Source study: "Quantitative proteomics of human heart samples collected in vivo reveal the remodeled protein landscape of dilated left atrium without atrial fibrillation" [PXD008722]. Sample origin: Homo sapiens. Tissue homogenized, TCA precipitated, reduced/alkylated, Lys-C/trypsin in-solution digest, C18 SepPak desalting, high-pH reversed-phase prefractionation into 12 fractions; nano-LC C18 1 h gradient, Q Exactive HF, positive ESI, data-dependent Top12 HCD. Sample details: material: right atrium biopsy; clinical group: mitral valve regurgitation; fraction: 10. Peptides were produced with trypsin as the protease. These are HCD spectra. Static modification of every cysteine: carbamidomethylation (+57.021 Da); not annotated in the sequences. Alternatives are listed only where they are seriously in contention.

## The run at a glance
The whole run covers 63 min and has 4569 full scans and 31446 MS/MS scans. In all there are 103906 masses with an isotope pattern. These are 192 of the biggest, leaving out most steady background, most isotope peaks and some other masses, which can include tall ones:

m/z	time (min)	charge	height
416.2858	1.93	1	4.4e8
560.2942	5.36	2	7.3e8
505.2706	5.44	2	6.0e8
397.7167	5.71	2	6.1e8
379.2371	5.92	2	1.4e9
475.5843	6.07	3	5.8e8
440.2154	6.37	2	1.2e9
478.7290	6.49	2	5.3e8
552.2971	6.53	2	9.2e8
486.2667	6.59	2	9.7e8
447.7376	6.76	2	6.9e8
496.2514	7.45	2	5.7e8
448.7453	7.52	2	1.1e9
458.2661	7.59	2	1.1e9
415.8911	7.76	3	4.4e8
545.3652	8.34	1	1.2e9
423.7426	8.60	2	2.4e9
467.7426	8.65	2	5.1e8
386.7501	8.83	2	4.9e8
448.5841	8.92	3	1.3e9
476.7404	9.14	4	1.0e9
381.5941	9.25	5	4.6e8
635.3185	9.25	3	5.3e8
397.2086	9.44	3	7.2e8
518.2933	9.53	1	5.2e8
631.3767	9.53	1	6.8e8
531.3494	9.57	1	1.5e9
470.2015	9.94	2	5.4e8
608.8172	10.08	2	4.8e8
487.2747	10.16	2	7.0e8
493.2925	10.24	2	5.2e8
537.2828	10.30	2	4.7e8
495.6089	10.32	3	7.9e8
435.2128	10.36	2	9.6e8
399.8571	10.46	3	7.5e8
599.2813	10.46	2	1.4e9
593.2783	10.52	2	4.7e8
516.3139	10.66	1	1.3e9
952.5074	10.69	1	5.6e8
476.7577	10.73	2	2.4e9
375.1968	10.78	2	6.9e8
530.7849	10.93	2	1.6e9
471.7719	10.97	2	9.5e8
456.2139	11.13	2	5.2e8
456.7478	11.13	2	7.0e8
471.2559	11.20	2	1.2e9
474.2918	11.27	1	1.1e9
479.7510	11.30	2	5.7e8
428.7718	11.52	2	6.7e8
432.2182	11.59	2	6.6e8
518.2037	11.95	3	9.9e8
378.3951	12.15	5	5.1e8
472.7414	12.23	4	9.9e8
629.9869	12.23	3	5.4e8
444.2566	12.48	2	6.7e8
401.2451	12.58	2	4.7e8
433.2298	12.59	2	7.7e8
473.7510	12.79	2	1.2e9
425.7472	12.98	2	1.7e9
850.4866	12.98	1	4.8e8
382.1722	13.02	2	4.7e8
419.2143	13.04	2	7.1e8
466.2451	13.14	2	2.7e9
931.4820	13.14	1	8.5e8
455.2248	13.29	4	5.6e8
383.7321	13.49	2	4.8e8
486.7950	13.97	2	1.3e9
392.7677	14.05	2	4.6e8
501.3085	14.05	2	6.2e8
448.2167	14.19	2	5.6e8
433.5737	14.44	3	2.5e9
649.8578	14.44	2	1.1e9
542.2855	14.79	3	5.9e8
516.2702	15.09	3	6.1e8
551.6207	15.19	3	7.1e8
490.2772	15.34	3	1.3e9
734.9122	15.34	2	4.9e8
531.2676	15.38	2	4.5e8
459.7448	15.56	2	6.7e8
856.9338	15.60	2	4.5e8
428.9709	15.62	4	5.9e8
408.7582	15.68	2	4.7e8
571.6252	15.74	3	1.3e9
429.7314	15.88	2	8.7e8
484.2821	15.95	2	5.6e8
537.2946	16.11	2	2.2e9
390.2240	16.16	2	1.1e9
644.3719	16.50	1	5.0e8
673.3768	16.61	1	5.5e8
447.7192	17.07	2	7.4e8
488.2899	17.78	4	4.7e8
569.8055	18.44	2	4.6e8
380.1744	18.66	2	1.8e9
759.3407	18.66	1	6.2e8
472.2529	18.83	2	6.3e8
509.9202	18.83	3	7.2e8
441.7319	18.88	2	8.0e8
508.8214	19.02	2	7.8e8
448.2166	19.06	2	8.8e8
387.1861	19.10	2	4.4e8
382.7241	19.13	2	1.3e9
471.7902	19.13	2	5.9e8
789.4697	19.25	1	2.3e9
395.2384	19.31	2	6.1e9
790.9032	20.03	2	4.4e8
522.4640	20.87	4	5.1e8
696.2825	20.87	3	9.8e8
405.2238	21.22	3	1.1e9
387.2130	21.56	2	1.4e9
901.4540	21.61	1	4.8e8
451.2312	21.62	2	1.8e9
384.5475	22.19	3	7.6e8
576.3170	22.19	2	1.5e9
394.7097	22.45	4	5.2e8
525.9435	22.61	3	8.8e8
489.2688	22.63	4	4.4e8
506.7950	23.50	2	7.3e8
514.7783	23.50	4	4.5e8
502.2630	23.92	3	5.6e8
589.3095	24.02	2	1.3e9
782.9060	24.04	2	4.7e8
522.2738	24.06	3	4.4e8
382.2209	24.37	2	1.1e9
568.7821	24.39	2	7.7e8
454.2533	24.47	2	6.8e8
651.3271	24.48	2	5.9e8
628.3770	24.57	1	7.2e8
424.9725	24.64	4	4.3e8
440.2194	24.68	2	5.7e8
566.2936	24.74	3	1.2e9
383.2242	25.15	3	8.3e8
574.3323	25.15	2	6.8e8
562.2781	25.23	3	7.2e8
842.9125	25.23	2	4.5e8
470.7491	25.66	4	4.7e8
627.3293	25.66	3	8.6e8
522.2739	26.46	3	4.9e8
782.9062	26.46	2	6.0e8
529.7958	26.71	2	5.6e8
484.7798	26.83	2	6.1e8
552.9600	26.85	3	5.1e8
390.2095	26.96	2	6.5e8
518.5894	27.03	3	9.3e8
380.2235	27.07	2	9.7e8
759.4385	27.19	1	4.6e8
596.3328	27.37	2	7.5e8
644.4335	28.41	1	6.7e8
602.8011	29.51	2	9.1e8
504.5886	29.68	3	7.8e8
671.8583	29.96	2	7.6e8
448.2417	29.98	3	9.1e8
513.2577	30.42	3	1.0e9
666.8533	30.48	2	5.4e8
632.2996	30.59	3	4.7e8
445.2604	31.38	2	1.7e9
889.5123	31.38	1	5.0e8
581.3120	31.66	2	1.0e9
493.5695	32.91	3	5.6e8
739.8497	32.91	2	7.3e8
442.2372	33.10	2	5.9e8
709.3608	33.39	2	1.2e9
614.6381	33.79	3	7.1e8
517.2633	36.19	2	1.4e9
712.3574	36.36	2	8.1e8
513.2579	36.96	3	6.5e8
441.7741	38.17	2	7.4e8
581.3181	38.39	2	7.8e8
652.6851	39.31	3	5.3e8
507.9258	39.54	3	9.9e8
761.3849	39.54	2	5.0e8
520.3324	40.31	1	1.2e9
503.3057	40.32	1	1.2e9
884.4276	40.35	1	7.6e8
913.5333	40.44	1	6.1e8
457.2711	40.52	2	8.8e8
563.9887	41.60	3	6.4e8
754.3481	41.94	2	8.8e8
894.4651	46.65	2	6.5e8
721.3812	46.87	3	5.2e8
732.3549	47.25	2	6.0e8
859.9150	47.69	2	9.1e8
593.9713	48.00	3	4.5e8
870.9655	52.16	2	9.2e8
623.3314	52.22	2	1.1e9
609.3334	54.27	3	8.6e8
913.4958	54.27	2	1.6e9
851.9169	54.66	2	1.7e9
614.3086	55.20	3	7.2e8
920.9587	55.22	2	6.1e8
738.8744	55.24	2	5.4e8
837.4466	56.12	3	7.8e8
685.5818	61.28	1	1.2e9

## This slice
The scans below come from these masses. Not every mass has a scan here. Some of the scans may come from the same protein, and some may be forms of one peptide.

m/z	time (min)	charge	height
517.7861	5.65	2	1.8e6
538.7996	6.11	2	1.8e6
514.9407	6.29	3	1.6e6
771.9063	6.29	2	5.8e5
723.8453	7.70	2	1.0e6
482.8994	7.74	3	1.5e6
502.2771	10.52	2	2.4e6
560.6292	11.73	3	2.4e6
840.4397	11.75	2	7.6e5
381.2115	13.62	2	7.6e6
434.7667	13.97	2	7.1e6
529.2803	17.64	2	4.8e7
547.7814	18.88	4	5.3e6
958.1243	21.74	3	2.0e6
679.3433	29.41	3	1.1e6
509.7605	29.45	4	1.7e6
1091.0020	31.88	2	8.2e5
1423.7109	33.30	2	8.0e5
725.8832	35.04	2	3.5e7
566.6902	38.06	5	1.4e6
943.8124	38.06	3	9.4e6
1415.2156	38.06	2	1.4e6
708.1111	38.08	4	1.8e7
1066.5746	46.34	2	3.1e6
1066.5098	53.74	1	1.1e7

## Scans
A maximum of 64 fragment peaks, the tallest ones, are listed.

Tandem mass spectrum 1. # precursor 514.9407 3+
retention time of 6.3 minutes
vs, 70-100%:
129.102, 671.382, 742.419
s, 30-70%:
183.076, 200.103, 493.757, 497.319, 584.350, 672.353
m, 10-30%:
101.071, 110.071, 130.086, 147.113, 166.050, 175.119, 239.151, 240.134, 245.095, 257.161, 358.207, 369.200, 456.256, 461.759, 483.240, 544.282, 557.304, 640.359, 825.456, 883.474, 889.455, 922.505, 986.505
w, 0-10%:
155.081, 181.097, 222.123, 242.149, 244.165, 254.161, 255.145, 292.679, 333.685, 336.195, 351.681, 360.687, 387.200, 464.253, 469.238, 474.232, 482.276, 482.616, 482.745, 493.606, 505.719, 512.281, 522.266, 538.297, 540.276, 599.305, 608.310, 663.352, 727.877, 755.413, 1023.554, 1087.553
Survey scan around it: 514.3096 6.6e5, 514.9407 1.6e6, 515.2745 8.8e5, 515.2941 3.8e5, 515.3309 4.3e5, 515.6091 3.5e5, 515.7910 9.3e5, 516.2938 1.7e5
Top hit: AQKQTPM[Oxidation]ASSPRPK
Estimated confidence: secure, 99%
Protein: Heterochromatin protein 1-binding protein 3 (HP1BP3, Q5SSJ5)
Explained peaks: 101.071 imm(Q), 129.102 y1-H2O, 130.086 y1-NH3, 147.113 y1, 183.076 b2-NH3, 200.103 b2, 244.165 y2, 245.095 PM[Oxidation] internal, 254.161 PR internal, 257.161 QK internal, 292.679 y5 2+, 336.195 y6 2+, 358.207 KQT internal, 456.256 b4, 461.759 y9-CH4SO 2+, 493.606 precursor-CH4SO 3+, 493.757 y9 2+, 497.319 y4, 512.281 y10-CH4SO 2+, 540.276 b5-NH3, 544.282 y10 2+, 557.304 b5, 584.350 y5, 599.305 y11-H2O 2+, 608.310 y11 2+, 640.359 y12-CH4SO 2+, 663.352 y12-H2O 2+, 671.382 y6, 672.353 y12 2+, 727.877 y13-NH3 2+, 742.419 y7, 825.456 y8-CH4SO, 889.455 y8, 922.505 y9-CH4SO, 986.505 y9, 1023.554 y10-CH4SO, 1087.553 y10

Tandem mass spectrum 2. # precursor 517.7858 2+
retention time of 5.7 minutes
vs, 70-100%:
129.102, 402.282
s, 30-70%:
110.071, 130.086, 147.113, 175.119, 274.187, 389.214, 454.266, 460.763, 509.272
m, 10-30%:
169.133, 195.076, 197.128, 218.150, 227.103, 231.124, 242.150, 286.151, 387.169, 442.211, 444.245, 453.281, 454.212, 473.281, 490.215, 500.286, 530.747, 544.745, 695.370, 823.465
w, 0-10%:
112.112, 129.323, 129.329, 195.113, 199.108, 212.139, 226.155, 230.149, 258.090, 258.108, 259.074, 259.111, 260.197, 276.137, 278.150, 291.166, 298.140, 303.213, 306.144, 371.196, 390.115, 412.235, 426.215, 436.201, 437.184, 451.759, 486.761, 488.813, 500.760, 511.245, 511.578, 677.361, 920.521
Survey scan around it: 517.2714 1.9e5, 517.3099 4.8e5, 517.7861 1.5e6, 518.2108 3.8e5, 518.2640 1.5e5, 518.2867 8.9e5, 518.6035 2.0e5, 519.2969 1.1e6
Top hit: NPKEW[Trp->Kynurenin]TKK
Estimated confidence: probable, 85%
Could also be: something unlisted (outside chance, 15%)
Protein: Glycogen phosphorylase, brain form (PYGB, P11216)
Explained peaks: 129.102 y1-H2O, 130.086 y1-NH3, 147.113 y1, 195.076 b2-NH3, 412.235 y6 2+, 451.759 y7-H2O 2+, 460.763 y7 2+, 509.272 precursor-NH3 2+, 677.361 y5-H2O, 695.370 y5, 823.465 y6, 920.521 y7

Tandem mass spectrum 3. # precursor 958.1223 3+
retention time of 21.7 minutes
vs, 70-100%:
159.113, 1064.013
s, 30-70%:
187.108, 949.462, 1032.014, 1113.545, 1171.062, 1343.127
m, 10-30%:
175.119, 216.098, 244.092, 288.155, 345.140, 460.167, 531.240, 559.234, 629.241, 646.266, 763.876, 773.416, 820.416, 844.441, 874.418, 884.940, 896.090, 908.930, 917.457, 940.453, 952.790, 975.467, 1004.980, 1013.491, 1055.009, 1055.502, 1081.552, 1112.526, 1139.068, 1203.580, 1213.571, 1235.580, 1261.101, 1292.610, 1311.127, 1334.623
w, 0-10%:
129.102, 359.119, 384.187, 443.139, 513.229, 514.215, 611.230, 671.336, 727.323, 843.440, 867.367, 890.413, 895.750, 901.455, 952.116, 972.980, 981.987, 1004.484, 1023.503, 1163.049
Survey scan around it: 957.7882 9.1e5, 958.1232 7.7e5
Top hit: SVTNEDVTQEELGGAKTHTTM[Oxidation]SGVAHR at M+1
Estimated confidence: secure, 98%
Protein: Propionyl-CoA carboxylase beta chain, mitochondrial (PCCB, P05166)
Explained peaks: 159.113 a2, 175.119 y1, 187.108 b2, 216.098 TN internal, 244.092 NE internal, 288.155 b3, 345.140 TNE internal, 359.119 NED internal, 384.187 b4-H2O, 460.167 TNED internal, 513.229 b5-H2O, 514.215 b5-NH3, 531.240 b5, 629.241 b6-NH3, 646.266 b6, 671.336 y12 2+, 727.323 b7-H2O, 763.876 y15 2+, 820.416 y16 2+, 874.418 y8, 884.940 y17 2+, 895.750 y25 3+, 896.090 y25 3+ isotope, 917.457 y18-CH4SO 2+, 949.462 y18 2+, 952.116 precursor-NH3 3+, 975.467 y9, 1004.484 y19-H2O 2+, 1004.980 y19-NH3 2+, 1013.491 y19 2+, 1032.014 y20-CH4SO 2+, 1055.009 y20-H2O 2+, 1055.502 y20-NH3 2+, 1064.013 y20 2+, 1081.552 y21-CH4SO 2+, 1112.526 y10, 1113.545 y21 2+, 1139.068 y22-CH4SO 2+, 1171.062 y22 2+, 1203.580 y23-CH4SO 2+, 1213.571 y11, 1235.580 y23 2+, 1292.610 y24 2+, 1311.127 y25-CH4SO 2+, 1334.623 y25-NH3 2+, 1343.127 y25 2+

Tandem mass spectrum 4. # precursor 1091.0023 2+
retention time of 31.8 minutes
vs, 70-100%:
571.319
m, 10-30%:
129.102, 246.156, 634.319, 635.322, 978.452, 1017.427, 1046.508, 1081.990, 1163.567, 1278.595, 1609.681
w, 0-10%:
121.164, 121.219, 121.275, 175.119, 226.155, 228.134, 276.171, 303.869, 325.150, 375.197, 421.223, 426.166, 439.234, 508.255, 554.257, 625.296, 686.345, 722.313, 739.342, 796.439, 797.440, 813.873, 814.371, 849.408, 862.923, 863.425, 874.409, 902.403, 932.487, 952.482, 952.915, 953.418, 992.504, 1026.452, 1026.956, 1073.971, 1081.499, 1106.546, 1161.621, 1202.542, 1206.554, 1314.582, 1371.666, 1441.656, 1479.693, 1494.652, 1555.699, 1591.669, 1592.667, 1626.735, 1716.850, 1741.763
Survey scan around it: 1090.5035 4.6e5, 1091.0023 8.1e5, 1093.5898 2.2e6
Top hit: KFYDANYDGKEYDPVEAR at M+1
Estimated confidence: secure, 99%
Protein: Microtubule-associated protein RP/EB family member 2 (MAPRE2, Q15555)
Explained peaks: 175.119 y1, 246.156 y2, 276.171 b2, 375.197 y3, 421.223 b3-H2O, 426.166 FYD internal, 439.234 b3, 554.257 b4, 571.319 y5, 625.296 b5, 686.345 y6, 722.313 b6-NH3, 739.342 b6, 813.873 y14 2+, 814.371 y14 2+ isotope, 849.408 y7, 874.409 a7, 902.403 b7, 952.915 y16 2+, 953.418 y16 2+ isotope, 978.452 y8, 1017.427 b8, 1026.452 y17 2+, 1026.956 y17 2+ isotope, 1081.499 precursor-H2O 2+, 1081.990 precursor-NH3 2+, 1106.546 y9, 1163.567 y10, 1202.542 b10, 1278.595 y11, 1441.656 y12, 1494.652 b12, 1555.699 y13, 1591.669 b13-H2O, 1592.667 b13-H2O isotope, 1609.681 b13, 1626.735 y14, 1741.763 y15

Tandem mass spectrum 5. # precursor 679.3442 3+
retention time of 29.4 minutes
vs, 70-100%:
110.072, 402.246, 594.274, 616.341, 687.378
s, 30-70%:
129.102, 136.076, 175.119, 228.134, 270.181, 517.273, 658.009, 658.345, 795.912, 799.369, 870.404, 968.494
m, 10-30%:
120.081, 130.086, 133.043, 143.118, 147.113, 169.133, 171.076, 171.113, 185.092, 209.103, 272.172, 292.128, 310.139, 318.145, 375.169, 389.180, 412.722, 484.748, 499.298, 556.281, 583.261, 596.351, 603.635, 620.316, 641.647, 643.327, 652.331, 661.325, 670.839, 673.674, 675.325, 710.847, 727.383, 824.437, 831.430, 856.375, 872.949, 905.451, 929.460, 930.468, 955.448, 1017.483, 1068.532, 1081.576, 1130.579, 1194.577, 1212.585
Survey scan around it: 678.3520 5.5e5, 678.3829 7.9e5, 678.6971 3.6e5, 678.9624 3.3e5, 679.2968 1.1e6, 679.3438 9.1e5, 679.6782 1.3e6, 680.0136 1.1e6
Top hit: INM[Oxidation]AHLCVIGSHAVN[Deamidated]GVAR
Estimated confidence: secure, 99%
Protein: Glycogen phosphorylase, brain form (PYGB, P11216)
Explained peaks: 110.072 imm(H), 133.043 imm(C(cam)), 143.118 IG-CO internal, 171.113 IG internal, 175.119 y1, 209.103 AH internal, 228.134 b2, 270.181 VIG internal, 375.169 b3, 402.246 y4, 412.722 y8 2+, 484.748 y10 2+, 517.273 y5, 583.261 b5, 603.635 y17 3+, 616.341 y6, 641.647 y18 3+, 658.009 precursor-CH4SO 3+, 658.345 precursor-CH4SO 3+ isotope, 670.839 y13 2+, 673.674 precursor-NH3 3+, 675.325 b12 2+, 687.378 y7, 710.847 b13 2+, 727.383 y14 2+, 795.912 y15 2+, 824.437 y8, 831.430 y16 2+, 856.375 b7, 955.448 b8, 968.494 y10, 1068.532 b9, 1081.576 y11, 1194.577 b11-H2O, 1212.585 b11

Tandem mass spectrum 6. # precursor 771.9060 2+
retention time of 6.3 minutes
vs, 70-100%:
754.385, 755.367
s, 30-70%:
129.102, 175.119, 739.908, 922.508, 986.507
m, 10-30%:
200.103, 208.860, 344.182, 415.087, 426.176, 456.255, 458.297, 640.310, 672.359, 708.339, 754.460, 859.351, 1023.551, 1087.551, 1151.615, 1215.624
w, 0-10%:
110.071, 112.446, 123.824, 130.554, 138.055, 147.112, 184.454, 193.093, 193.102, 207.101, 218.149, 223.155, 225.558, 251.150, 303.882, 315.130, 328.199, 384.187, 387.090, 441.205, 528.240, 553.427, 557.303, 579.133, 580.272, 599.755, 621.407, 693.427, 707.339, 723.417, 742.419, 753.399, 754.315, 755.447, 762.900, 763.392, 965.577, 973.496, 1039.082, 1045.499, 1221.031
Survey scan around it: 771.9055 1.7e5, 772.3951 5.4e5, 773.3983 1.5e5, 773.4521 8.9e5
The same neutral mass as scan 1, at another charge and at about the same time. Shared peaks include scan 1's b2, b4, b5, y1, y7, y9, y10 and y12 2+.
Top hit: AQKQTPM[Oxidation]ASSPRPK
Estimated confidence: probable, 90%
Protein: Heterochromatin protein 1-binding protein 3 (HP1BP3, Q5SSJ5)
Explained peaks: 129.102 y1-H2O, 147.112 y1, 200.103 b2, 328.199 b3, 456.255 b4, 557.303 b5, 672.359 y12 2+, 739.908 precursor-CH4SO 2+, 742.419 y7, 762.900 precursor-H2O 2+, 763.392 precursor-NH3 2+, 922.508 y9-CH4SO, 986.507 y9, 1023.551 y10-CH4SO, 1087.551 y10, 1151.615 y11-CH4SO, 1215.624 y11

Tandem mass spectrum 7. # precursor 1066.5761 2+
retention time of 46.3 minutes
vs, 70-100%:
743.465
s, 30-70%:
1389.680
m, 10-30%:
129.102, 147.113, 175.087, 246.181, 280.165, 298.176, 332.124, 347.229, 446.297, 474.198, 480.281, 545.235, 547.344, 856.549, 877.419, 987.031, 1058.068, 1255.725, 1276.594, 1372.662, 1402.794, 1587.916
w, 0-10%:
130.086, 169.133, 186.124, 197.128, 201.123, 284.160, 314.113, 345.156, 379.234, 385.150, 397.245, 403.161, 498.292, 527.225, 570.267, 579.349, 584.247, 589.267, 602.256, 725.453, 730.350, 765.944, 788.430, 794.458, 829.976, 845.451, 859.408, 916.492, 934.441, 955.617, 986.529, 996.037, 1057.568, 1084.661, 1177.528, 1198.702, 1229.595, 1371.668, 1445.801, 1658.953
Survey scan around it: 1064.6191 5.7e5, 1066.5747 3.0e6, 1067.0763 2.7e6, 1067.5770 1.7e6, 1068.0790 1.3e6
Top hit: AAW[Oxidation]EAGKFGNEVIPVTVTVK
Estimated confidence: favoured, 70%
Could also be: something unlisted (outside chance, 30%)
Protein: Acetyl-CoA acetyltransferase, mitochondrial (ACAT1, P24752), if the peptide is right
Explained peaks: 129.102 y1-H2O, 130.086 y1-NH3, 147.113 y1, 169.133 PV-CO internal, 186.124 GK internal, 197.128 PV internal, 201.123 VT internal, 246.181 y2, 280.165 PVT-H2O internal, 298.176 PVT internal, 314.113 W[Oxidation]E-H2O internal, 332.124 W[Oxidation]E internal, 345.156 b3, 347.229 y3, 385.150 AW[Oxidation]E-H2O internal, 397.245 PVTV internal, 403.161 AW[Oxidation]E internal, 446.297 y4, 474.198 b4, 498.292 PVTVT internal, 527.225 b5-H2O, 545.235 b5, 547.344 y5, 584.247 b6-H2O, 589.267 b11 2+, 602.256 b6, 725.453 y7-H2O, 730.350 b7, 743.465 y7, 765.944 y14 2+, 794.458 y15 2+, 829.976 y16 2+, 856.549 y8, 859.408 b8-H2O, 877.419 b8, 934.441 b9, 955.617 y9, 986.529 y18-H2O 2+, 987.031 y18-H2O 2+ isotope, 1057.568 precursor-H2O 2+, 1058.068 precursor-NH3 2+, 1084.661 y10, 1177.528 b11, 1198.702 y11, 1255.725 y12, 1276.594 b12, 1371.668 b13-H2O, 1372.662 b13-NH3, 1389.680 b13, 1402.794 y13, 1587.916 y15, 1658.953 y16

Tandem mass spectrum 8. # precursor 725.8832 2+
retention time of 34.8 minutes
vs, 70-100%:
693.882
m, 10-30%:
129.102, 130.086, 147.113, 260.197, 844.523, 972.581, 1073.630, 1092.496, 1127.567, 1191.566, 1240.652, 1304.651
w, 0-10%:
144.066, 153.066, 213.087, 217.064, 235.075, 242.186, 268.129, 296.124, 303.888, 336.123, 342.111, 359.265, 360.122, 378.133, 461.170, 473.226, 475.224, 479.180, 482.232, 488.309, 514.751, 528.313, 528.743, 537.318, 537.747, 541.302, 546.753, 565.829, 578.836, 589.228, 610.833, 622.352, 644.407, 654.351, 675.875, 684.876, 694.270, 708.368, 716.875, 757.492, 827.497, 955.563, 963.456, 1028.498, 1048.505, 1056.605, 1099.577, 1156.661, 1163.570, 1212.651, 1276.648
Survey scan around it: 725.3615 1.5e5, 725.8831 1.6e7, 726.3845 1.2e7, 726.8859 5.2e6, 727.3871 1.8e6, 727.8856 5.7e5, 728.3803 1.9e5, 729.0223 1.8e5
Top hit: [Acetyl]-TSM[Oxidation]TQSLREVIK
Estimated confidence: secure, 99%
Protein: Acyl-coenzyme A thioesterase 13 (ACOT13, Q9NPJ3)
Explained peaks: 129.102 y1-H2O, 130.086 y1-NH3, 144.066 b1, 147.113 y1, 213.087 b2-H2O, 217.064 SM[Oxidation]-H2O internal, 235.075 SM[Oxidation] internal, 242.186 y2-H2O, 260.197 y2, 336.123 SM[Oxidation]T internal, 359.265 y3, 360.122 b3-H2O, 378.133 b3, 461.170 b4-H2O, 473.226 b8-H2O 2+, 479.180 b4, 482.232 b8 2+, 488.309 y4, 528.313 y9-H2O 2+, 537.318 y9 2+, 537.747 b9-H2O 2+, 546.753 b9 2+, 578.836 y10-CH4SO 2+, 589.228 b5-H2O, 610.833 y10 2+, 622.352 y11-CH4SO 2+, 644.407 y5, 654.351 y11 2+, 693.882 precursor-CH4SO 2+, 694.270 b6, 716.875 precursor-H2O 2+, 757.492 y6, 827.497 y7-NH3, 844.523 y7, 955.563 y8-NH3, 963.456 b8, 972.581 y8, 1028.498 b9-CH4SO, 1056.605 y9-NH3, 1073.630 y9, 1092.496 b9, 1127.567 b10-CH4SO, 1156.661 y10-CH4SO, 1163.570 a10, 1191.566 b10, 1240.652 b11-CH4SO, 1276.648 a11, 1304.651 b11

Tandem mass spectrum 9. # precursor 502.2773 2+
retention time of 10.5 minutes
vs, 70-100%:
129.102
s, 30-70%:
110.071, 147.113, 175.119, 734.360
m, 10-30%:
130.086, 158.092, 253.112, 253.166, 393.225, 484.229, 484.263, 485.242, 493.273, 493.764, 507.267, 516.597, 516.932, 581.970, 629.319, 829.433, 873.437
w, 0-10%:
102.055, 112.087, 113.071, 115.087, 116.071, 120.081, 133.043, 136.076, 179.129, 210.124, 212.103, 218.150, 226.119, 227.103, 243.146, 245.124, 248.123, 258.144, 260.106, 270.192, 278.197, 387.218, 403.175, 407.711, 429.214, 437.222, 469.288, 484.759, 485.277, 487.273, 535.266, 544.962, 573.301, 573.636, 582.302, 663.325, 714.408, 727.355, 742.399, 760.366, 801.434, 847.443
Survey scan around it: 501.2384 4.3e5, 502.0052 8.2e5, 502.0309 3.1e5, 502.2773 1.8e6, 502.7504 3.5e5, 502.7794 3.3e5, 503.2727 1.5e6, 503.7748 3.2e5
Top hit: LRAQCLSR
Estimated confidence: secure, 99%
Protein: Calcyphosin (CAPS, Q13938)
Explained peaks: 112.087 imm(R-NH3), 133.043 imm(C(cam)), 158.092 y1-NH3, 175.119 y1, 245.124 y2-NH3, 253.166 b2-NH3, 270.192 b2, 437.222 y7-NH3 2+, 469.288 b4, 493.273 precursor-H2O 2+, 493.764 precursor-NH3 2+, 535.266 y4, 629.319 b5, 663.325 y5, 714.408 a6, 734.360 y6, 742.399 b6, 829.433 b7, 873.437 y7-NH3

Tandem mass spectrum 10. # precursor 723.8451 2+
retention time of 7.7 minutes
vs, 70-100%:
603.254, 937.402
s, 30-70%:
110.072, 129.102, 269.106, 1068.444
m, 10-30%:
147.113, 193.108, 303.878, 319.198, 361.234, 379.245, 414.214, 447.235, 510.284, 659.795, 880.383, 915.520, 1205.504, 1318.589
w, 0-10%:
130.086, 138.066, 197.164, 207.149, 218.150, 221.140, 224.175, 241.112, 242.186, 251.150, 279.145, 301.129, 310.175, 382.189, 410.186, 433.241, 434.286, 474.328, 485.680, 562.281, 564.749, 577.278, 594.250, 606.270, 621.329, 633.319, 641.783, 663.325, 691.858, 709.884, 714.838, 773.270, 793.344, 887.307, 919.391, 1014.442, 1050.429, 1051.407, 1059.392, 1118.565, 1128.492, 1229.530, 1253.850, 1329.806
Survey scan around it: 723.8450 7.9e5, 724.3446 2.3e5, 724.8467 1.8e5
Top hit: KIHMGSCAENTAK
Estimated confidence: secure, 99%
Protein: Acetyl-CoA acetyltransferase, mitochondrial (ACAT1, P24752)
Explained peaks: 110.072 imm(H), 129.102 y1-H2O, 130.086 y1-NH3, 147.113 y1, 218.150 y2, 224.175 b2-H2O, 241.112 HM-CO internal, 242.186 b2, 251.150 IH internal, 269.106 HM internal, 319.198 y3, 361.234 b3-H2O, 379.245 b3, 382.189 IHM internal, 433.241 y4, 510.284 b4, 562.281 y5, 564.749 b10 2+, 594.250 y11-H2O 2+, 603.254 y11 2+, 606.270 b11-H2O 2+, 633.319 y6, 641.783 b12-H2O 2+, 659.795 y12 2+, 714.838 precursor-H2O 2+, 793.344 y7, 880.383 y8, 919.391 y9-H2O, 937.402 y9, 1014.442 b9, 1050.429 y10-H2O, 1051.407 y10-NH3, 1068.444 y10, 1128.492 b10, 1205.504 y11, 1229.530 b11, 1318.589 y12

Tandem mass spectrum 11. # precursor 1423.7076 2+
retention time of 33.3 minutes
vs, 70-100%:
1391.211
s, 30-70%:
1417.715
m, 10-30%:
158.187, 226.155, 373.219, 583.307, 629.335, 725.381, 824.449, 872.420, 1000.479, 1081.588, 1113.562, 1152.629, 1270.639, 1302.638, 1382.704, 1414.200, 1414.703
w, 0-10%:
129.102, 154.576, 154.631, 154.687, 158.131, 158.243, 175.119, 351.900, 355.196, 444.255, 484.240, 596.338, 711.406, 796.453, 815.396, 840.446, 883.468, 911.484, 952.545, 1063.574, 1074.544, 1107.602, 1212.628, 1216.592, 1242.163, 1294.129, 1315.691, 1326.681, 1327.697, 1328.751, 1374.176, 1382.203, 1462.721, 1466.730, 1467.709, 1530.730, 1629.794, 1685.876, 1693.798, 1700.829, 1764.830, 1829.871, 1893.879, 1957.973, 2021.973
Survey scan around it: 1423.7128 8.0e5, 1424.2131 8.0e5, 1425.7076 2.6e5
Top hit: AGIPKEEVKEAYM[Oxidation]GNVLQGGEGQAPTR at M+1
Estimated confidence: secure, 99%
Protein: Acetyl-CoA acetyltransferase, mitochondrial (ACAT1, P24752)
Explained peaks: 175.119 y1, 226.155 PK internal, 355.196 PKE internal, 373.219 y3, 444.255 y4, 484.240 PKEE internal, 583.307 PKEEV internal, 596.338 b6, 629.335 y6, 711.406 PKEEVK internal, 725.381 b7, 796.453 a8, 815.396 y8, 824.449 b8, 872.420 y9, 952.545 b9, 1000.479 y10, 1063.574 b10-H2O, 1081.588 b10, 1113.562 y11, 1152.629 b11, 1212.628 y12, 1270.639 y24-CH4SO 2+, 1294.129 y24-NH3 2+, 1302.638 y24 2+, 1315.691 b12, 1326.681 y13, 1391.211 precursor-CH4SO 2+, 1414.200 precursor-H2O 2+, 1414.703 precursor-NH3 2+, 1462.721 b13, 1466.730 y15-CH4SO, 1530.730 y15, 1629.794 y16-CH4SO, 1693.798 y16, 1700.829 y17-CH4SO, 1764.830 y17, 1829.871 y18-CH4SO, 1893.879 y18, 1957.973 y19-CH4SO, 2021.973 y19

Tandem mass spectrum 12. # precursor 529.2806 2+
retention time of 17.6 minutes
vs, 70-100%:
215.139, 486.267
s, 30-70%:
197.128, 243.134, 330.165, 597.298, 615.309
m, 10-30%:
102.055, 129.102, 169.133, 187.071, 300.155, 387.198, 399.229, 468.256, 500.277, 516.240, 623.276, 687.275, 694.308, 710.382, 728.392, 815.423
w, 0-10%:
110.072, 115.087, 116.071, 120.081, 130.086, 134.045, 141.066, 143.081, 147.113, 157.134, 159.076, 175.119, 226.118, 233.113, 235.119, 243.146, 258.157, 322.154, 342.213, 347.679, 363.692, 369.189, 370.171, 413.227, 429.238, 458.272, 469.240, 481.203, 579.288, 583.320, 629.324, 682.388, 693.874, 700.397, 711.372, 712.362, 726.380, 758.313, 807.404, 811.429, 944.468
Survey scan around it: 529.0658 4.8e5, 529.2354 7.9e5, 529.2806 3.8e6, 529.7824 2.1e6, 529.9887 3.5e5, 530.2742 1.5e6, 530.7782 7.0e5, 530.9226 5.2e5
Top hit: TVVEEIDPR
Estimated confidence: favoured, 65%
Could also be: TVEVEIDPR (outside chance, 25%)
Protein: Keratin, type I cytoskeletal 27 (KRT27, Q7Z3Y8) (or a close relative), a common contaminant, if the peptide is right
Explained peaks for the leading candidate: 102.055 imm(E), 175.119 y1, 369.189 y3-H2O, 370.171 y3-NH3, 387.198 y3, 429.238 b4, 500.277 y4, 629.324 y5

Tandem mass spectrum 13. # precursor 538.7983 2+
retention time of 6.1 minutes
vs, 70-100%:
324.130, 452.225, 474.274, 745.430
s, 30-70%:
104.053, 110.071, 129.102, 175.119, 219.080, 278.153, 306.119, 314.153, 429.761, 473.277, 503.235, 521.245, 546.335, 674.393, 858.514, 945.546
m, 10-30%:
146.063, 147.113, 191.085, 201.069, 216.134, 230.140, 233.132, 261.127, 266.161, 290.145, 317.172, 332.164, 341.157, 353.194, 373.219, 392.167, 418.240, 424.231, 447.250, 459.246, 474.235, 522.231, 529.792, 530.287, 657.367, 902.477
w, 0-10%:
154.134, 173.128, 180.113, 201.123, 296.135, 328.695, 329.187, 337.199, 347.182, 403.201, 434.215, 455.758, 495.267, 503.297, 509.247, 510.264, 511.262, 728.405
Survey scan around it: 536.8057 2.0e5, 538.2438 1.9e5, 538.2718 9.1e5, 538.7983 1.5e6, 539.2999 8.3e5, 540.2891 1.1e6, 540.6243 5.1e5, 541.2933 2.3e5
Top hit: MSLAQKKDR
Estimated confidence: secure, 99%
Protein: Large ribosomal subunit protein uL18 (RPL5, P46777)
Explained peaks: 104.053 imm(M), 173.128 SL-CO internal, 175.119 y1, 191.085 a2, 201.069 b2-H2O, 201.123 SL internal, 219.080 b2, 290.145 y2, 314.153 b3-H2O, 328.695 y5-H2O 2+, 329.187 y5-NH3 2+, 332.164 b3, 373.219 y6 2+, 403.201 b4, 418.240 y3, 429.761 y7 2+, 473.277 y8 2+, 529.792 precursor-H2O 2+, 530.287 precursor-NH3 2+, 546.335 y4, 657.367 y5-NH3, 674.393 y5, 728.405 y6-NH3, 745.430 y6, 858.514 y7, 902.477 b8, 945.546 y8

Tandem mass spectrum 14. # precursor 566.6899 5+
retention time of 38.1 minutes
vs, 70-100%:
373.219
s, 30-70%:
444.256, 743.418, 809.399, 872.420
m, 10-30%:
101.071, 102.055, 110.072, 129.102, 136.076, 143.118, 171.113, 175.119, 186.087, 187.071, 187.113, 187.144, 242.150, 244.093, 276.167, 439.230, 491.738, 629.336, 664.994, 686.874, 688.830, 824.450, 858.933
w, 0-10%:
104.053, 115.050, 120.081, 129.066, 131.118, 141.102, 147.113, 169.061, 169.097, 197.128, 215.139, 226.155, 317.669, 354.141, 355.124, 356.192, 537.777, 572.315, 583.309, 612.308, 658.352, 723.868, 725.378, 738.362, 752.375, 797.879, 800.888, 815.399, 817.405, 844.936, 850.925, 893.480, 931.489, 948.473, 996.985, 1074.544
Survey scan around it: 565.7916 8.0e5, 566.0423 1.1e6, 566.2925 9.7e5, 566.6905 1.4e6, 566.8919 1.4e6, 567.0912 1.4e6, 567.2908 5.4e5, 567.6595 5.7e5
Top hit: AGIPKEEVKEAYMGNVLQGGEGQAPTR
Estimated confidence: secure, 99%
Protein: Acetyl-CoA acetyltransferase, mitochondrial (ACAT1, P24752)
Explained peaks: 101.071 a2, 102.055 imm(E), 104.053 imm(M), 115.050 GG internal, 129.066 b2, 136.076 imm(Y), 141.102 AP-CO internal, 143.118 GI-CO internal, 169.061 GE-H2O internal, 169.097 AP internal, 171.113 GI internal, 175.119 y1, 186.087 QG internal, 187.071 GE internal, 187.113 y3 2+, 226.155 PK internal, 242.150 b3, 244.093 GGE internal, 276.167 y2, 356.192 y3-NH3, 373.219 y3, 439.230 b12 3+, 444.256 y4, 491.738 y10-H2O 2+, 572.315 y5, 583.309 PKEEV internal, 612.308 y6-NH3, 629.336 y6, 658.352 b12 2+, 723.868 b13 2+, 725.378 b7, 752.375 b14 2+, 800.888 b15-NH3 2+, 809.399 b15 2+, 815.399 y8, 824.450 b8, 858.933 b16 2+, 872.420 y9

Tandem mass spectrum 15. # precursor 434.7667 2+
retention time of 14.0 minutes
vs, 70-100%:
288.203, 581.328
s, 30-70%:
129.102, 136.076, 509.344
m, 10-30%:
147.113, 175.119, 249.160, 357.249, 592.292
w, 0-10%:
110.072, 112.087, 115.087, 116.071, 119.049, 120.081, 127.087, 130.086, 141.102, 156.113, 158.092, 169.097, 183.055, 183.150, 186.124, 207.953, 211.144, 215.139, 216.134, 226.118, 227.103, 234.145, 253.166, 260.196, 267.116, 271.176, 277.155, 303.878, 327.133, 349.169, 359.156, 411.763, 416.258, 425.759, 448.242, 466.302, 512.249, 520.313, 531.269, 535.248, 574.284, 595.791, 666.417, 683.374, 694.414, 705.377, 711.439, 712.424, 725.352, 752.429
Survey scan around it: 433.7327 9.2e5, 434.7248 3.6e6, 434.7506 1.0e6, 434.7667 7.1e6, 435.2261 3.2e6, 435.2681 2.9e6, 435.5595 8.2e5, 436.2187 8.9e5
Top hit: not identified

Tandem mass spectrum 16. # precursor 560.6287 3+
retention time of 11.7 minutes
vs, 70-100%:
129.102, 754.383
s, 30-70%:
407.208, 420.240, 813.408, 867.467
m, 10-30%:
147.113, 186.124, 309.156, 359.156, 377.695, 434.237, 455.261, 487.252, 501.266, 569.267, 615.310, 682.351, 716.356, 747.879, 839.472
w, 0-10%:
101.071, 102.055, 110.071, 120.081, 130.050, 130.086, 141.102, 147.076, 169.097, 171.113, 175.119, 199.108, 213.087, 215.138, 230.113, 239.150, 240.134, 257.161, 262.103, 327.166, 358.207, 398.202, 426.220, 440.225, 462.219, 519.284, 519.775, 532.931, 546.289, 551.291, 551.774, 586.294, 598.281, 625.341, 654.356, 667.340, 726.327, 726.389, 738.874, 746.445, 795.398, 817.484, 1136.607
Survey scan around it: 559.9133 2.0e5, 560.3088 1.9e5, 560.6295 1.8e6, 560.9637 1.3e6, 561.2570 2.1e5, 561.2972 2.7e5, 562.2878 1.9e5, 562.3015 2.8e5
Top hit: GKPRGEEIPTQKPDQ
Estimated confidence: secure, 99%
Protein: cGMP-inhibited 3',5'-cyclic phosphodiesterase 3A (PDE3A, Q14432)
Explained peaks: 101.071 imm(Q), 102.055 imm(E), 130.050 y1-NH3, 147.076 y1, 169.097 b2-NH3, 171.113 PT-CO internal, 186.124 b2, 199.108 PT internal, 213.087 PD internal, 230.113 TQ internal, 257.161 QK internal, 262.103 y2, 309.156 PTQ-H2O internal, 327.166 PTQ internal, 358.207 TQK internal, 359.156 y3, 377.695 b7 2+, 398.202 y7-H2O 2+, 407.208 y7 2+, 434.237 b8 2+, 440.225 PRGE internal, 455.261 PTQK internal, 487.252 y4, 569.267 PRGEE internal, 598.281 y5-NH3, 615.310 y5, 625.341 b6, 667.340 PTQKPD internal, 682.351 PRGEEI internal, 716.356 y6, 726.389 a7, 738.874 y13-H2O 2+, 747.879 y13 2+, 754.383 b7, 795.398 y7-H2O, 813.408 y7, 839.472 a8, 867.467 b8

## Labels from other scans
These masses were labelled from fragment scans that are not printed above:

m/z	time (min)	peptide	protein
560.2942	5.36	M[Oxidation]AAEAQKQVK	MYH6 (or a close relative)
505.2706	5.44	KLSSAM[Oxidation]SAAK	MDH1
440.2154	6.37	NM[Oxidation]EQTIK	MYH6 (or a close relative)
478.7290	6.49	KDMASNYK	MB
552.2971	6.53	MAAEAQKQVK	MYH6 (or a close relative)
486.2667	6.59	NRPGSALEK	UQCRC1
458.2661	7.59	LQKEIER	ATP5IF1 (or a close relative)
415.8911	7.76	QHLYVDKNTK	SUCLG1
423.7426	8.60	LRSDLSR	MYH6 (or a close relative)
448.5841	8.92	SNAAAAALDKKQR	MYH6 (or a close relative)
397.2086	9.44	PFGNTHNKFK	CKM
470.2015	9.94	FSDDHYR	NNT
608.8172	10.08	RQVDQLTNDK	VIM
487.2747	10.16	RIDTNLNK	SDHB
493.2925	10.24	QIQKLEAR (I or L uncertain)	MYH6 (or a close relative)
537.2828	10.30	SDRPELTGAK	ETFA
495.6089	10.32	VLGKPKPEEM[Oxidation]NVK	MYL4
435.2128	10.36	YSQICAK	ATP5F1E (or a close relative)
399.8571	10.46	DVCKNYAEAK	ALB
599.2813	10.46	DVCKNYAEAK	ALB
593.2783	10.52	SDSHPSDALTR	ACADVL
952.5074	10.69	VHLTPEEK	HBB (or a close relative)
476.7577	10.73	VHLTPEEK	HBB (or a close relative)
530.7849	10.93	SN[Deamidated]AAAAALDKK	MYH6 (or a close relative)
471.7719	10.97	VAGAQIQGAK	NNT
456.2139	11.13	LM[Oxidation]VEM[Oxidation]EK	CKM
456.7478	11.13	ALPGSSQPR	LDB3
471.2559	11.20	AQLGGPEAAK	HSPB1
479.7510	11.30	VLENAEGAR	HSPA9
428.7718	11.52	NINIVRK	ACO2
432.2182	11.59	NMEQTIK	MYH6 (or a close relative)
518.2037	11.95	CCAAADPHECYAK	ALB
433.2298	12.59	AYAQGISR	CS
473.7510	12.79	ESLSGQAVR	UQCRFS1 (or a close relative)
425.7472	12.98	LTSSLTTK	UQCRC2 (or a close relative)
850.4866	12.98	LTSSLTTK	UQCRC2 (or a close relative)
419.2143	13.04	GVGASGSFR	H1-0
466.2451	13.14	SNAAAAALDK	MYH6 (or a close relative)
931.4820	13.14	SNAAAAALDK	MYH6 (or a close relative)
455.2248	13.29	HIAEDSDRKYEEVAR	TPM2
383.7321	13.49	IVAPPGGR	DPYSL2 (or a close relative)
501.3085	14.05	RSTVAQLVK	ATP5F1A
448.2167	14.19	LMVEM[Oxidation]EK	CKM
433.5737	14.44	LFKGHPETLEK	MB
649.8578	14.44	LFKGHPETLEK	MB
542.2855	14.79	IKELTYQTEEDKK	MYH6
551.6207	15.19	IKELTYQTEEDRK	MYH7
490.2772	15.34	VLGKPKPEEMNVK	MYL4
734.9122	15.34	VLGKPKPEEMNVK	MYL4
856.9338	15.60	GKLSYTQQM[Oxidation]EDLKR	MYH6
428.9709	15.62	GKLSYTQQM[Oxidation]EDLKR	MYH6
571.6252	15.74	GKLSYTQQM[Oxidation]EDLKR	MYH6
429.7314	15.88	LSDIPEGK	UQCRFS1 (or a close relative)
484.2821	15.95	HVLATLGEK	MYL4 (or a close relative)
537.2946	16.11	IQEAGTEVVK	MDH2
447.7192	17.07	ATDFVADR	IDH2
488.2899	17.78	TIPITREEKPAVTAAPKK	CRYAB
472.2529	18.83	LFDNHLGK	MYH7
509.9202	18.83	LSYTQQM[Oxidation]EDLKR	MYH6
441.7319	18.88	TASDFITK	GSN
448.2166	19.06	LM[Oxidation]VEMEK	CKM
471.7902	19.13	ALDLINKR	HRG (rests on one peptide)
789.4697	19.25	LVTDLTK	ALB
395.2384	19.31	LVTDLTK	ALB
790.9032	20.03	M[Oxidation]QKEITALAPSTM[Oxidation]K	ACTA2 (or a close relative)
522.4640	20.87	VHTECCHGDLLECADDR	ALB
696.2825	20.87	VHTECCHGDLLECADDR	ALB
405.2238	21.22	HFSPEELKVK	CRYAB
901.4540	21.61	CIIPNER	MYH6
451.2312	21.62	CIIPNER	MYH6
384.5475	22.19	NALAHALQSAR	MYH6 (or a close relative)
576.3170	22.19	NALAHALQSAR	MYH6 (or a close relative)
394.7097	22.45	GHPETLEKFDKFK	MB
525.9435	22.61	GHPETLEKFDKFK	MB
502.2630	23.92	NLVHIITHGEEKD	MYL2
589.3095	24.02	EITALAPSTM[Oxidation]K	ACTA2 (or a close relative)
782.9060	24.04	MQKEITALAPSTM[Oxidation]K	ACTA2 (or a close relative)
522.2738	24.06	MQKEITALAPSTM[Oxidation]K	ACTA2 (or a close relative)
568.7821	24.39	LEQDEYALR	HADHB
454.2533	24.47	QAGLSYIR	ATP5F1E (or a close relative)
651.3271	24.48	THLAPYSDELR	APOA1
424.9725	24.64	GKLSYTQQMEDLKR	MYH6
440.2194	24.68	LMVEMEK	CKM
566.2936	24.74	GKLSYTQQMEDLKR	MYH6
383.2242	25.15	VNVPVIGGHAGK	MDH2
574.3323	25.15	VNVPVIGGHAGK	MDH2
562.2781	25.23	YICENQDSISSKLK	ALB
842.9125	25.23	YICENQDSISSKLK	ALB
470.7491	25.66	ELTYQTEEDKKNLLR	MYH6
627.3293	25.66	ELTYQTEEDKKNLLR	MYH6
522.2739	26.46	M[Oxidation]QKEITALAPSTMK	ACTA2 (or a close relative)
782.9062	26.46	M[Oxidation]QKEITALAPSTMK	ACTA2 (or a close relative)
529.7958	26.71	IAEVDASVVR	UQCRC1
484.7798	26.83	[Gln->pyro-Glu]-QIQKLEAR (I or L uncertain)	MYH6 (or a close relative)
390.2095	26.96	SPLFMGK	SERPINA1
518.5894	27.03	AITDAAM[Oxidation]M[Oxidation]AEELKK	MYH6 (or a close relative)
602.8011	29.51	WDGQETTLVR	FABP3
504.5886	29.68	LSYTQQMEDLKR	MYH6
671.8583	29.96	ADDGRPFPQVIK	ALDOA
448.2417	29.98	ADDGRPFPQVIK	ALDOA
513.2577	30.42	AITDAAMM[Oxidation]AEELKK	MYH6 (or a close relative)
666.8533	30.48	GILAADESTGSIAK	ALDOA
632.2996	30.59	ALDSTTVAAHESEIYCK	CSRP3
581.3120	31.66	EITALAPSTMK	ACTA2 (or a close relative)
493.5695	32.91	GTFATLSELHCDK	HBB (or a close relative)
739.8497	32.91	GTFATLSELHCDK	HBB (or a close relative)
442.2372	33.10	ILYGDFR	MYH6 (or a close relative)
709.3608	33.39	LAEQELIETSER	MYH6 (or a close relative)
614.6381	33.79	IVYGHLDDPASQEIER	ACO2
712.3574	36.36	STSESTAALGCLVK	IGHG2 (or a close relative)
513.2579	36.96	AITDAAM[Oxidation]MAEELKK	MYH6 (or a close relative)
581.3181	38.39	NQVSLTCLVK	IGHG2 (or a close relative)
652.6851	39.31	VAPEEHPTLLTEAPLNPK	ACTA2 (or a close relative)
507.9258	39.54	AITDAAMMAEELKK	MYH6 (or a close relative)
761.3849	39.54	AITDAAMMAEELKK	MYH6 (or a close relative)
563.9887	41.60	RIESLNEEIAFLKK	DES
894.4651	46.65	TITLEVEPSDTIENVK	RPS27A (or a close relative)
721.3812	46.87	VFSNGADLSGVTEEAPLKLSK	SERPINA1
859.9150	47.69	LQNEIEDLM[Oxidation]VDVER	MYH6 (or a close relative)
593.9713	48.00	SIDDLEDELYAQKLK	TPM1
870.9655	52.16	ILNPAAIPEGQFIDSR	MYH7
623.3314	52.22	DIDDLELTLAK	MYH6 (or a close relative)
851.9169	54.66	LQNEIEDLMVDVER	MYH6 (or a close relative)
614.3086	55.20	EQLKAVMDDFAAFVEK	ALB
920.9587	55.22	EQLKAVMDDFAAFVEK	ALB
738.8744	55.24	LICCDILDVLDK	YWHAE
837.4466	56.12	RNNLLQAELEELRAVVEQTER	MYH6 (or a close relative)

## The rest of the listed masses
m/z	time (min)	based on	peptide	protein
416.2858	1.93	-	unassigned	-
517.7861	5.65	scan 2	NPKEW[Trp->Kynurenin]TKK	PYGB
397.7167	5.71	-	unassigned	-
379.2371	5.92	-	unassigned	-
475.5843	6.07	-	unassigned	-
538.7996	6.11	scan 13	MSLAQKKDR	RPL5
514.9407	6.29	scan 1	AQKQTPM[Oxidation]ASSPRPK	HP1BP3
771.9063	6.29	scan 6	AQKQTPM[Oxidation]ASSPRPK	HP1BP3
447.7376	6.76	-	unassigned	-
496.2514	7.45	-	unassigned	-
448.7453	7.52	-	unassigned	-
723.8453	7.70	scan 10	KIHMGSCAENTAK	ACAT1
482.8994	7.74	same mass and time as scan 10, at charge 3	KIHMGSCAENTAK	ACAT1
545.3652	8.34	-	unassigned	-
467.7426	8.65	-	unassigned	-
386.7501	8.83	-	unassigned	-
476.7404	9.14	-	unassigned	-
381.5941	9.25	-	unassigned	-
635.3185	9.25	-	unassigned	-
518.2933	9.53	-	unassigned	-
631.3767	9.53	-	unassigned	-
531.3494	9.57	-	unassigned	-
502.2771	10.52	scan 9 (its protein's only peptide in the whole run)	LRAQCLSR	CAPS (rests on one peptide)
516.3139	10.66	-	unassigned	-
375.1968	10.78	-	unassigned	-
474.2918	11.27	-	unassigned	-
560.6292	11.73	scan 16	GKPRGEEIPTQKPDQ	PDE3A
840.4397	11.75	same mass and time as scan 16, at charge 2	GKPRGEEIPTQKPDQ	PDE3A
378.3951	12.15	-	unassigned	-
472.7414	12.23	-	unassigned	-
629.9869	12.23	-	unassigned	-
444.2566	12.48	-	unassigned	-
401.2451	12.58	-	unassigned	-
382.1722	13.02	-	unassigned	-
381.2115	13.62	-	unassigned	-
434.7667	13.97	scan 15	unassigned	-
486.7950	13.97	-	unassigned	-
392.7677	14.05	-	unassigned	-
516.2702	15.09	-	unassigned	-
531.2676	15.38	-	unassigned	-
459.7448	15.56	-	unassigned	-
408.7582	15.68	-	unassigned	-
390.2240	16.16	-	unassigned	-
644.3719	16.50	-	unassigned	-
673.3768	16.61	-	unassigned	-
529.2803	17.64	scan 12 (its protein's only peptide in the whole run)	TVVEEIDPR (uncertain)	KRT27 (or a close relative), a contaminant, if the peptide is right (rests on one peptide)
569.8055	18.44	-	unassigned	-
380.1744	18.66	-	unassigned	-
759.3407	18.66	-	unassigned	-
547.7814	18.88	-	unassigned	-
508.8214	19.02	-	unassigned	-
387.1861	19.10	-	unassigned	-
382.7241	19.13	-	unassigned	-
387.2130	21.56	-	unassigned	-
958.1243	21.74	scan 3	SVTNEDVTQEELGGAKTHTTM[Oxidation]SGVAHR at M+1	PCCB
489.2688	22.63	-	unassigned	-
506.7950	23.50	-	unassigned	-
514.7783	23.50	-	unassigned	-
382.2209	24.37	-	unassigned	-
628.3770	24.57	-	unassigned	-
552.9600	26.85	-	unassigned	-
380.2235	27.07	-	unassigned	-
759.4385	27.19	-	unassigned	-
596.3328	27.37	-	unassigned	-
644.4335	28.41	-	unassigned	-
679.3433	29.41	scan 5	INM[Oxidation]AHLCVIGSHAVN[Deamidated]GVAR	PYGB
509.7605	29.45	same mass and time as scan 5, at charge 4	INM[Oxidation]AHLCVIGSHAVN[Deamidated]GVAR	PYGB
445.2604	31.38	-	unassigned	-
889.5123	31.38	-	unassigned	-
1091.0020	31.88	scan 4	KFYDANYDGKEYDPVEAR at M+1	MAPRE2
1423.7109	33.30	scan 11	AGIPKEEVKEAYM[Oxidation]GNVLQGGEGQAPTR at M+1	ACAT1
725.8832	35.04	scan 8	[Acetyl]-TSM[Oxidation]TQSLREVIK	ACOT13
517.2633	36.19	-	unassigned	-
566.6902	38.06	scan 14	AGIPKEEVKEAYMGNVLQGGEGQAPTR	ACAT1
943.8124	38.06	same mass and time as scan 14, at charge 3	AGIPKEEVKEAYMGNVLQGGEGQAPTR	ACAT1
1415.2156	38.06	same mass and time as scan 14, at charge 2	AGIPKEEVKEAYMGNVLQGGEGQAPTR	ACAT1
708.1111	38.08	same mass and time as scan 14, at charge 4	AGIPKEEVKEAYMGNVLQGGEGQAPTR	ACAT1
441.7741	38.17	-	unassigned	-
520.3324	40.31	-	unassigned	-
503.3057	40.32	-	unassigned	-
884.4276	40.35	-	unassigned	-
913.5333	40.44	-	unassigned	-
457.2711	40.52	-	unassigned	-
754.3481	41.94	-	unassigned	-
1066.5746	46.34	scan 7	AAW[Oxidation]EAGKFGNEVIPVTVTVK (uncertain)	ACAT1, if the peptide is right
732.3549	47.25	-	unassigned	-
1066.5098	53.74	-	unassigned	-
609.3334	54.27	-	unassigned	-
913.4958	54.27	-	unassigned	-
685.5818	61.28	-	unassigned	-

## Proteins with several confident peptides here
- Scans 2 and 5: 2 peptides of Glycogen phosphorylase, brain form (PYGB, P11216). These scans cover residues 440-458 and 794-801 of its 843 residues.
- Scans 10, 11 and 14: 2 peptides of Acetyl-CoA acetyltransferase, mitochondrial (ACAT1, P24752). These scans cover residues 79-105 and 190-202 of its 427 residues. Scan 7 may belong here too.